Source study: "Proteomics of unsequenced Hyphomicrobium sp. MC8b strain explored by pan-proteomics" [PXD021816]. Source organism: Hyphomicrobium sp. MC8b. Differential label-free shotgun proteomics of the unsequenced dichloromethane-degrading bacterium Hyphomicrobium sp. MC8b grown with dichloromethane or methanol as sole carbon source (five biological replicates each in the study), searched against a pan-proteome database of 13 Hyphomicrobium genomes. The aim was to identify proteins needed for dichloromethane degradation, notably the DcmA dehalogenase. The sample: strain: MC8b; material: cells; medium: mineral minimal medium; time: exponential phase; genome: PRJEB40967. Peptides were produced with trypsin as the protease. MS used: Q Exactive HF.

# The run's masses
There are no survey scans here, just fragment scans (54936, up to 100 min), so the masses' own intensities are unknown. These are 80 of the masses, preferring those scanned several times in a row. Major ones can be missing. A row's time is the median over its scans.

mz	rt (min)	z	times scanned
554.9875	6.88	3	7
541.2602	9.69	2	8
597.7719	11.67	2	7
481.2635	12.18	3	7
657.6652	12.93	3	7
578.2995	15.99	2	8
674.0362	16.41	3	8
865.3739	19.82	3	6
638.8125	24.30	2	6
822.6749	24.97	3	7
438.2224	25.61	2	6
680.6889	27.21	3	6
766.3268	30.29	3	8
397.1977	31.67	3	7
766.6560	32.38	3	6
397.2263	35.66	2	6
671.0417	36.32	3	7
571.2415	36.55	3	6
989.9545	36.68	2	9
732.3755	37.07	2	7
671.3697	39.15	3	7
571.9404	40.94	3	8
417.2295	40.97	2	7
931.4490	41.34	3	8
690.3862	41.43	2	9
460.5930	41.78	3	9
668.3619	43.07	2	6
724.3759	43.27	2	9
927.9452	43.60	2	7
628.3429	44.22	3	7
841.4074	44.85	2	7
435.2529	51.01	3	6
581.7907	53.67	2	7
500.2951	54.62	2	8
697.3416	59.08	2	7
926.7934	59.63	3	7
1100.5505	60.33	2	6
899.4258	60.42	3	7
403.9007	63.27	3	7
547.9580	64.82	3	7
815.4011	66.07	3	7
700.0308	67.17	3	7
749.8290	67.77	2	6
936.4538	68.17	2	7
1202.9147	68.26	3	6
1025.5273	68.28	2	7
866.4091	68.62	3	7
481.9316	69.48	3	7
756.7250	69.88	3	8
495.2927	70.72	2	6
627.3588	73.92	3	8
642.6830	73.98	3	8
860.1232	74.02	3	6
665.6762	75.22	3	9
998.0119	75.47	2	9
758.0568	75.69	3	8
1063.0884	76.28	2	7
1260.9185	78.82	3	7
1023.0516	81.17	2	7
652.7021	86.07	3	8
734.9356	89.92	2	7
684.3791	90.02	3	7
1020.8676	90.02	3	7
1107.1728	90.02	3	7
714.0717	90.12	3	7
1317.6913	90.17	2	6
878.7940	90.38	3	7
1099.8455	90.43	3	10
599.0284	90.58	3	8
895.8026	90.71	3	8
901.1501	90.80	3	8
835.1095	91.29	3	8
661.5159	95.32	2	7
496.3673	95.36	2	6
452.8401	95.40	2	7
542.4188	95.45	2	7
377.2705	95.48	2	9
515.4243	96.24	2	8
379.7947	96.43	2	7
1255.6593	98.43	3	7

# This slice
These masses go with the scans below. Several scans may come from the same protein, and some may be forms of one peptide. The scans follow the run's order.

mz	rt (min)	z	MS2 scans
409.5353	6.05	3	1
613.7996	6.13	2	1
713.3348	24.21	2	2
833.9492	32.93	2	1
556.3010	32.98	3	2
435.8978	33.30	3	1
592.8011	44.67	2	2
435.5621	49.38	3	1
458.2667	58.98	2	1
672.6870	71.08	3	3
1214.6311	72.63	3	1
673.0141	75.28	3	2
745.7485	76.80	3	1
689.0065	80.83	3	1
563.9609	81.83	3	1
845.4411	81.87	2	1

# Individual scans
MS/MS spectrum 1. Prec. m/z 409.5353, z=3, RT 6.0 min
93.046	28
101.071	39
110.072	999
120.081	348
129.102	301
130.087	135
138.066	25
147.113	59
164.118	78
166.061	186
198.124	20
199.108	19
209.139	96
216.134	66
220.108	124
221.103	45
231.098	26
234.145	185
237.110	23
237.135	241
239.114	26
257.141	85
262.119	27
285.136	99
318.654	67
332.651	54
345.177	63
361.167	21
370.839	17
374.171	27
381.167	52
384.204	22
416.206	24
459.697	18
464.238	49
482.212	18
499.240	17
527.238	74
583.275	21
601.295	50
Fragment annotation: y1 +K (147.11) | y2 +S (234.15) | y4 +TE (464.24) | y5 +H (601.30) | b2 +VH (237.14) | b3 +F (384.20) | y1-H2O (129.10) | y1-NH3 (130.09) | y2-H2O (216.13) | y3-H2O (345.18) | a2 (209.14) | internal-HT-H2O (221.10) | internal-TE (231.10) | internal-HT (239.11) | internal-HF-CO (257.14) | internal-FN (262.12) | internal-HF (285.14) | internal-HFNQ (527.24) | imm. Q (101.07) | imm. H (110.07) | imm. F (120.08)
ID: VHFNQHTESK, probability 0.99

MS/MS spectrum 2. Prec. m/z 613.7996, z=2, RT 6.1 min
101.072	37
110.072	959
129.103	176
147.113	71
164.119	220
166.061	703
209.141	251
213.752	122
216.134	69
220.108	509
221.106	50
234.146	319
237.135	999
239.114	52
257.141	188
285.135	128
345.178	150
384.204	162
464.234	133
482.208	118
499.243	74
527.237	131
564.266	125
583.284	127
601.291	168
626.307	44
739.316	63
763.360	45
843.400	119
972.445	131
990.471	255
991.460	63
Same neutral mass as scan 1, in a different charge state and at about the same time. Shared peaks include scan 1's b2, b3, y1, y2, y4 and y5.
Fragment annotation: y1 +K (147.11) | y2 +S (234.15) | y4 +TE (464.23) | y5 +H (601.29) | y7 +NQ (843.40) | y8 +F (990.47) | y9++ +H (564.27) | b2 +VH (237.14) | b3 +F (384.20) | b5 +NQ (626.31) | b6 +H (763.36) | y1-H2O (129.10) | y2-H2O (216.13) | y3-H2O (345.18) | y5-H2O (583.28) | y8-H2O (972.45) | a2 (209.14) | internal-HT-H2O (221.11) | internal-HT (239.11) | internal-HF-CO (257.14) | internal-HF (285.14) | internal-HFNQ (527.24) | imm. Q (101.07) | imm. H (110.07)
ID: VHFNQHTESK, probability 0.99

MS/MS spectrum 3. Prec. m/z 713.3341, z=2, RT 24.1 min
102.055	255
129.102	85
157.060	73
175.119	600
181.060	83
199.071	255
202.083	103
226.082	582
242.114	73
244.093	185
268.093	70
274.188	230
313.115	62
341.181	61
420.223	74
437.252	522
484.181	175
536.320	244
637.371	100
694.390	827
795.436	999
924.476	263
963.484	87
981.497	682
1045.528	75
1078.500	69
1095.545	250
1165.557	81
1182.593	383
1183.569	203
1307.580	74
Fragment annotation: y1 +R (175.12) | y2 +V (274.19) | y3 +Y (437.25) | y4 +V (536.32) | y5 +T (637.37) | y6 +G (694.39) | y7 +T (795.44) | y8 +E (924.48) | y9 +G (981.50) | y10 +N (1095.55) | b2 +EN (244.09) | y3-NH3 (420.22) | y9-H2O (963.48) | y11-NH3 (1165.56) | b2-H2O (226.08) | b3-H2O (313.12) | b5-H2O (484.18) | a1 (102.06) | internal-NS (202.08)
ID: ENSNGETGTVYVR, probability 0.99

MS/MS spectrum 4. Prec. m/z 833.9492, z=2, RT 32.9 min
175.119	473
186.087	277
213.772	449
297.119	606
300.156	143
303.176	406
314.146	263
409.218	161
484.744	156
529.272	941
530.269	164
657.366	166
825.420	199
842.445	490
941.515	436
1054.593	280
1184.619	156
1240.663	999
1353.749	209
Fragment annotation: y1 +R (175.12) | y2 +Q (303.18) | y4 +PE (529.27) | y5 +K (657.37) | y7 +NA (842.45) | y8 +V (941.52) | y9 +L (1054.59) | y11 +GE (1240.66) | y12 +I (1353.75) | b2 +QG (186.09) | b3 +Q (314.15) | b3-NH3 (297.12) | b4-H2O (409.22) | internal-IGE (300.16)
ID: QGQIGELVNAKPEQR, probability 0.99

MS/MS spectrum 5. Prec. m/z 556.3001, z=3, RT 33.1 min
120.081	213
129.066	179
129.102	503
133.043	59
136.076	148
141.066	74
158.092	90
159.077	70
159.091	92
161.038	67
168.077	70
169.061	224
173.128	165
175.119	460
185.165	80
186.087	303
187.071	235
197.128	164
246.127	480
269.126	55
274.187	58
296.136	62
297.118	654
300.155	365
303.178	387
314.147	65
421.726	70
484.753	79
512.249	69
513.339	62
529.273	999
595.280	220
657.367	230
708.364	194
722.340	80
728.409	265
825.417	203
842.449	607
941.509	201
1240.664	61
The same neutral mass as scan 4, at another charge and at about the same time. Recurring here: scan 4's b3, y1, y2, y4, y5, y7, y8 and y11.
Fragment annotation: y1 +R (175.12) | y2 +Q (303.18) | y4 +PE (529.27) | y5 +K (657.37) | y6 +A (728.41) | y7 +N (842.45) | y7++ (421.73) | y8 +V (941.51) | y11 +GEL (1240.66) | b2 +QG (186.09) | b3 +Q (314.15) | y4-NH3 (512.25) | y7-NH3 (825.42) | b2-H2O (168.08) | b2-NH3 (169.06) | b3-H2O (296.14) | b3-NH3 (297.12) | b6-H2O (595.28) | b7-H2O (708.36) | a2 (158.09) | internal-GE-CO (159.08) | internal-GE (187.07) | internal-IGE (300.16)
ID: QGQIGELVNAKPEQR, probability 0.99

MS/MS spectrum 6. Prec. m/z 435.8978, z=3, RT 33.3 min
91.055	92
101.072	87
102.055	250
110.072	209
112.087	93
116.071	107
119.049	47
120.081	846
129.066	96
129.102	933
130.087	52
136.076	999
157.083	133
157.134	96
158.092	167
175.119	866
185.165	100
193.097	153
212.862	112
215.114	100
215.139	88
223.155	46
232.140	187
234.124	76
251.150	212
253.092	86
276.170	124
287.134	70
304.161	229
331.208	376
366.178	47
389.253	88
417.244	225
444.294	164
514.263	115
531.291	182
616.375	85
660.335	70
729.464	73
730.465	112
Fragment annotation: y1 +R (175.12) | y2 +E (304.16) | y3 +L (417.24) | y4 +N (531.29) | y5 +E (660.34) | b2 +FK (276.17) | b3 +I (389.25) | y1-NH3 (158.09) | y2-NH3 (287.13) | y4-NH3 (514.26) | imm. Q (101.07) | imm. E (102.06) | imm. R-NH3 (112.09) | imm. F (120.08)
ID: FKIEQENLER, probability 0.98

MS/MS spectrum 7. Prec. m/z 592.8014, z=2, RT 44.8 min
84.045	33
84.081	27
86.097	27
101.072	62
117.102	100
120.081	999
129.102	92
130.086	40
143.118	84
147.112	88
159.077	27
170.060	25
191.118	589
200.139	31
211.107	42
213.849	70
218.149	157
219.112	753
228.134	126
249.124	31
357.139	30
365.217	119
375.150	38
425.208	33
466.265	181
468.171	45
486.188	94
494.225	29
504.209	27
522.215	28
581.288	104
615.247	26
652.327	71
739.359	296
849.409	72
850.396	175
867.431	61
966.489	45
Fragment annotation: y1 +K (147.11) | y2 +A (218.15) | y3 +F (365.22) | y4 +T (466.27) | y5 +D (581.29) | y6 +A (652.33) | y7 +S (739.36) | y9 +VQ (966.49) | b2 +FA (219.11) | y1-H2O (129.10) | y1-NH3 (130.09) | y2-H2O (200.14) | y8-H2O (849.41) | y8-NH3 (850.40) | y8-H2O++ (425.21) | a2 (191.12) | internal-SA (159.08) | internal-VQ (228.13) | internal-TF (249.12) | internal-SADT (375.15) | imm. Q-NH3 (84.05) | imm. K-NH3 (84.08) | imm. Q (101.07) | imm. F (120.08)
ID: FAVQSADTFAK, probability 0.99

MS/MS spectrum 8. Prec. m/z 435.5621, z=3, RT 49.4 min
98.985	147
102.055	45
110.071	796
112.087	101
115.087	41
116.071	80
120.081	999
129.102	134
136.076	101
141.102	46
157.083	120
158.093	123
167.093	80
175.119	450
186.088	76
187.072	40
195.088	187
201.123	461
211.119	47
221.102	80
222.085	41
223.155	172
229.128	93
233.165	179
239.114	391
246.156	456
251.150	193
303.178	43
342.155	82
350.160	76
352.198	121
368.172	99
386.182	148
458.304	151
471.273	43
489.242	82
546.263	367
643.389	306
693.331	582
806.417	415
Fragment annotation: y1 +R (175.12) | y2 +A (246.16) | y5 +GGE (489.24) | y6 +G (546.26) | y7 +F (693.33) | y8 +L (806.42) | y1-NH3 (158.09) | y2-NH3 (229.13) | a2 (233.17) | internal-GE (187.07) | internal-TH-CO (211.12) | internal-TH-H2O (221.10) | internal-HL-CO (223.16) | internal-TH (239.11) | internal-HL (251.15) | internal-THL (352.20) | internal-FTH-H2O (368.17) | internal-FTH (386.18) | imm. E (102.06) | imm. H (110.07) | imm. R-NH3 (112.09) | imm. F (120.08)
ID: LFTHLFGGGEAR, probability 0.95

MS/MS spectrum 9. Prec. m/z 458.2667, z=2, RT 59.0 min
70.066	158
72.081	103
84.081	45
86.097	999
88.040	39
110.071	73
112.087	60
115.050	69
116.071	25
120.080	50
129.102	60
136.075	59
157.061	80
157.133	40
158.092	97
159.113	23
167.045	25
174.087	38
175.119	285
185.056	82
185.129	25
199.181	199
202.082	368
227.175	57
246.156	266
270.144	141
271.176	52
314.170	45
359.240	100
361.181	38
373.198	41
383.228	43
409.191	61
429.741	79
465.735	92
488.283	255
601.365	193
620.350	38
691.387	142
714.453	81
Fragment annotation: y1 +R (175.12) | y3 +AL (359.24) | y4 +E (488.28) | y5 +L (601.37) | y6 +L (714.45) | b2 +SN (202.08) | y1-NH3 (158.09) | y2-NH3 (271.18) | b2-NH3 (185.06) | a2 (174.09) | internal-AL-CO (157.13) | internal-AL (185.13) | internal-LL-CO (199.18) | internal-LL (227.18) | internal-LEA (314.17) | imm. L/I (86.10) | imm. R-NH3 (112.09)
ID: SNLLEALR, probability 0.99

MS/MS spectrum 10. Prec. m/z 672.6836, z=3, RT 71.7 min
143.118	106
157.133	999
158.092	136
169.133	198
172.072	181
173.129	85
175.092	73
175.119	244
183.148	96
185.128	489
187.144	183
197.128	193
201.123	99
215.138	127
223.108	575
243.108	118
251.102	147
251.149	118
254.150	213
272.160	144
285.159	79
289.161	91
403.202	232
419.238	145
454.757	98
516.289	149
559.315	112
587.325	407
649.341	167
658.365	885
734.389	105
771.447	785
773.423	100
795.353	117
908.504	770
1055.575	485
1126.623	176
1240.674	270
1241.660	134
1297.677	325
Fragment annotation: y1 +R (175.12) | y3 +GG (289.16) | y4 +N (403.20) | y5 +I (516.29) | y6 +A (587.33) | y7 +A (658.37) | y8 +L (771.45) | y9 +H (908.50) | y9++ (454.76) | y10 +F (1055.58) | y11 +A (1126.62) | y13 +GN (1297.68) | y13++ (649.34) | y15++ +GL (734.39) | b2 +AL (185.13) | b3 +S (272.16) | y1-NH3 (158.09) | b3-H2O (254.15) | a2 (157.13) | internal-NG (172.07) | internal-LS-CO (173.13) | internal-LS (201.12) | internal-SY-CO (223.11) | internal-GNA (243.11) | internal-SY (251.10) | internal-HL (251.15)
ID: ALSYNGLGNAFHLAAINGGR, probability 0.99

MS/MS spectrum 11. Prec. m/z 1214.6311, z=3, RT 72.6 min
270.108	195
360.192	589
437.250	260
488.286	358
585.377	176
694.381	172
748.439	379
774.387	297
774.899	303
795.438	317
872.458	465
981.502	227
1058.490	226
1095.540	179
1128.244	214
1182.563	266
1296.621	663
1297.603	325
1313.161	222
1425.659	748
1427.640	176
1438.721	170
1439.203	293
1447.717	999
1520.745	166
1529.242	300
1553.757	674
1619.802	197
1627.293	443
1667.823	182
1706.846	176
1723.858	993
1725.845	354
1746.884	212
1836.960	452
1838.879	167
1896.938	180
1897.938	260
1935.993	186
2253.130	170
Against scan 3, the neutral mass is about 2216.22 Da heavier. The peaks in common include that scan's y3, y6, y7, y9 and y10.
Fragment annotation: y3 +YVR (437.25) | y6 +GTV (694.38) | y7 +T (795.44) | y9 +GE (981.50) | y10 +N (1095.54) | y11 +S (1182.56) | y12 +N (1296.62) | y13 +E (1425.66) | y14 +K (1553.76) | y16 +GL (1723.86) | y17 +I (1836.96) | y18 +V (1935.99) | y21 +TSE (2253.13) | y25++ (1313.16) | y28++ +PGD (1447.72) | y29++ +Y (1529.24) | y31++ +PV (1627.29) | b5 (585.38) | b6 +Y (748.44) | b16 (1706.85) | y28-H2O++ (1438.72) | y28-NH3++ (1439.20) | y29-NH3++ (1520.75) | b33-NH3++ (1725.85) | internal-PGD (270.11) | internal-PVY (360.19) | internal-KPVY (488.29)
ID: FLKPVYPGDTLASTSEVIGLKENSNGETGTVYVR, probability 0.99

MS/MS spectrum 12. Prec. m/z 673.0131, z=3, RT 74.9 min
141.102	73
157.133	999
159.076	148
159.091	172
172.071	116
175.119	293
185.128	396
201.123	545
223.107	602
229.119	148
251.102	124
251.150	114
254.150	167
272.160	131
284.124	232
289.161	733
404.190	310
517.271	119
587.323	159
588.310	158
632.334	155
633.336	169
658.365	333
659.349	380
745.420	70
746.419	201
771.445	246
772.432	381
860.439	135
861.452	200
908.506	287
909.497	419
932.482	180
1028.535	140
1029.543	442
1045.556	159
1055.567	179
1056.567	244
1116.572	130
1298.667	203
Relative to scan 10, this peptide measures about 0.99 Da heavier. The peaks in common include scan 10's b2, b3, y1 and y3. Shifted by that mass: that scan's y4 to 404.19, y5 to 517.27, y6 to 588.31, y7 to 659.35, y8 to 772.43.
Fragment annotation: y1 +R (175.12) | y3 +GG (289.16) | y4 +N[Deamidated] (404.19) | y5 +I (517.27) | y6 +A (588.31) | y7 +A (659.35) | y8 +L (772.43) | y9 +H (909.50) | y10 +F (1056.57) | y13 +GNA (1298.67) | b2 +AL (185.13) | b3 +S (272.16) | b3-H2O (254.15) | a2 (157.13) | internal-NG (172.07) | internal-LS (201.12) | internal-SY-CO (223.11) | internal-IN[Deamidated] (229.12) | internal-SY (251.10) | internal-HL (251.15)
ID: ALSYNGLGNAFHLAAIN[Deamidated]GGR, probability 0.99

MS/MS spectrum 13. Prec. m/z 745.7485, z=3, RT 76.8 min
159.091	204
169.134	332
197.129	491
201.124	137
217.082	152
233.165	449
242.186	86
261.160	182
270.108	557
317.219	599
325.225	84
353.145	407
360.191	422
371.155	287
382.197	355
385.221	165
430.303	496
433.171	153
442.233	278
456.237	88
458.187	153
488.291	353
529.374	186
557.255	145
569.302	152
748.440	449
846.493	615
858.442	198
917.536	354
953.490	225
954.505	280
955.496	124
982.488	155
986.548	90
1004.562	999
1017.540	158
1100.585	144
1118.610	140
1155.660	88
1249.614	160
Against scan 11, the neutral mass is about 1406.65 Da lighter. Shared peaks include scan 11's b6. Moved by the same mass: that scan's y16 to 317.22 (y3 here), y17 to 430.30 (y4 here), y21 to 846.49 (y8 here).
Fragment annotation: y3 +GLK (317.22) | y4 +I (430.30) | y5 +V (529.37) | y8 +TSE (846.49) | y10 +AS (1004.56) | b2 +FL (261.16) | b6 (748.44) | b9 +PGD (1017.54) | y2-H2O (242.19) | y10-H2O (986.55) | b10-H2O (1100.59) | a2 (233.17) | internal-PV-CO (169.13) | internal-PV (197.13) | internal-DT (217.08) | internal-PGD (270.11) | internal-KPV (325.23) | internal-PVY (360.19) | internal-PGDT (371.16) | internal-YPGD (433.17) | internal-KPVY (488.29)
ID: FLKPVYPGDTLASTSEVIGLK, probability 0.90

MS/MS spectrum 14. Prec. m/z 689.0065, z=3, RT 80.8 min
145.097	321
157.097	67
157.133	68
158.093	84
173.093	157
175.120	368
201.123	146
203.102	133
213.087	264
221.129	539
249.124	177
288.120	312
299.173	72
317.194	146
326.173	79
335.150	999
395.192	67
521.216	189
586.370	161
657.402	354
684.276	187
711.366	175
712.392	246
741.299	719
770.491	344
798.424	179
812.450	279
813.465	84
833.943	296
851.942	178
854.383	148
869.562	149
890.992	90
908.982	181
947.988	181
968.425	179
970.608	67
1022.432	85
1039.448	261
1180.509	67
Fragment annotation: y1 +R (175.12) | y2 +C[Carbamidomethyl] (335.15) | y4 +AD (521.22) | y5 +Y (684.28) | y6 +G (741.30) | y7 +L (854.38) | y8 +N (968.43) | b2 +TT (203.10) | y1-NH3 (158.09) | y9-NH3 (1022.43) | internal-LNA (299.17) | internal-PDI (326.17)
ID: TTPDISLNAIANLGYADC[Carbamidomethyl]R, probability 0.99

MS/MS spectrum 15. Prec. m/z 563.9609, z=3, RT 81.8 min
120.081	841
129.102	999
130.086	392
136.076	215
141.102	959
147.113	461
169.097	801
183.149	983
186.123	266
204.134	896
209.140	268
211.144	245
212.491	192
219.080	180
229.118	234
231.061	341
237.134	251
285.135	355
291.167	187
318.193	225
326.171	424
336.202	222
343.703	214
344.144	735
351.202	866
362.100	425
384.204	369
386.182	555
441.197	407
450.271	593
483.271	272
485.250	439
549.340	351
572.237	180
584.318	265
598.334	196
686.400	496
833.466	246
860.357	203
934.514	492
Fragment annotation: y1 +K (147.11) | y2 +G (204.13) | y3 +F (351.20) | y4 +V (450.27) | y5 +V (549.34) | y6 +H (686.40) | y6++ (343.70) | y7 +F (833.47) | y8 +T (934.51) | b2 +AP (169.10) | y1-H2O (129.10) | y1-NH3 (130.09) | y2-H2O (186.12) | a2 (141.10) | internal-PL-CO (183.15) | internal-HV-CO (209.14) | internal-PL (211.14) | internal-LD (229.12) | internal-DD (231.06) | internal-HV (237.13) | internal-FH (285.14) | internal-PLD (326.17) | internal-HVV (336.20) | internal-LDD (344.14) | internal-DDM (362.10) | internal-FHV (384.20) | internal-TFH (386.18) | internal-PLDD (441.20) | internal-FHVV (483.27) | internal-TFHV (485.25) | internal-PLDDM (572.24) | imm. F (120.08)
ID: APLDDMLTFHVVFGK, probability 0.99

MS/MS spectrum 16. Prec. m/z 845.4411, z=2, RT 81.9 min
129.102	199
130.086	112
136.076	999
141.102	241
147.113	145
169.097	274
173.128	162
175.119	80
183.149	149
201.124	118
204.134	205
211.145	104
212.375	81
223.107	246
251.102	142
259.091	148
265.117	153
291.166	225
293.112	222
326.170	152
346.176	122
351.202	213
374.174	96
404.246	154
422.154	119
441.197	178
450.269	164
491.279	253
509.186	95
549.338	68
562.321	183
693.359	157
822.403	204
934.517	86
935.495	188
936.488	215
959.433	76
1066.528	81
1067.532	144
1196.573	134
The same neutral mass as scan 15, in a different charge state and at about the same time. Shared peaks include scan 15's b2, y1, y2, y3, y4, y5 and y8.
Fragment annotation: y1 +K (147.11) | y2 +G (204.13) | y3 +F (351.20) | y4 +V (450.27) | y5 +V (549.34) | y8 +TFH (934.52) | b2 +AP (169.10) | y1-H2O (129.10) | y1-NH3 (130.09) | a2 (141.10) | internal-PLD (326.17) | internal-MLT (346.18) | internal-PLDD (441.20)
ID: APLDDMLTFHVVFGK, probability 0.99
Another precursor seems to contribute: ISYEEMLEMASLGSK/2 at m/z 844.40, with b2 (201.12) | y3 (291.17) | y5 (491.28) | y6 (562.32) | y7 (693.36) | y8 (822.40) | y10 (1066.53)

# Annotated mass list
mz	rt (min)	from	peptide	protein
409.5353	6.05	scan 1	VHFNQHTESK	MaoC domain-containing protein dehydratase (N0BBF7)
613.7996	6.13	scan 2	VHFNQHTESK	MaoC domain-containing protein dehydratase (N0BBF7)
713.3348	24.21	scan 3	ENSNGETGTVYVR	MaoC domain-containing protein dehydratase (N0BBF7)
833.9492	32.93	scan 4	QGQIGELVNAKPEQR	smc
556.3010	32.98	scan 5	QGQIGELVNAKPEQR	smc
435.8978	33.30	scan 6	FKIEQENLER	a variant or close relative of smc
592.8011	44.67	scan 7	FAVQSADTFAK	MaoC domain-containing protein dehydratase (N0BBF7)
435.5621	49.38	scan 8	LFTHLFGGGEAR	smc
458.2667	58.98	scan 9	SNLLEALR	smc
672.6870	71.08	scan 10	ALSYNGLGNAFHLAAINGGR	MaoC domain-containing protein dehydratase (N0BBF7)
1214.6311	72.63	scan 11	FLKPVYPGDTLASTSEVIGLKENSNGETGTVYVR	MaoC domain-containing protein dehydratase (N0BBF7)
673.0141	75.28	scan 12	ALSYNGLGNAFHLAAIN[Deamidated]GGR	MaoC domain-containing protein dehydratase (N0BBF7)
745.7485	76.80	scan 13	FLKPVYPGDTLASTSEVIGLK	MaoC domain-containing protein dehydratase (N0BBF7)
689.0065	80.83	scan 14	TTPDISLNAIANLGYADC[Carbamidomethyl]R	MaoC domain-containing protein dehydratase (N0BBF7)
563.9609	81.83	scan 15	APLDDMLTFHVVFGK	a variant or close relative of MaoC domain-containing protein dehydratase (N0BBF7)
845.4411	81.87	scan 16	APLDDMLTFHVVFGK	a variant or close relative of MaoC domain-containing protein dehydratase (N0BBF7)

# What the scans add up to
- Scans 1, 2, 3, 7, 10, 11, 12, 13, 14, 15 and 16: 8 peptides of MaoC domain-containing protein dehydratase (HYPDE_39543, N0BBF7, Hyphomicrobium denitrificans) or of its close relatives.
- Scans 4, 5, 6, 8 and 9: 4 peptides of Chromosome partition protein Smc (smc, N0B6N4, Hyphomicrobium denitrificans) or of its close relatives.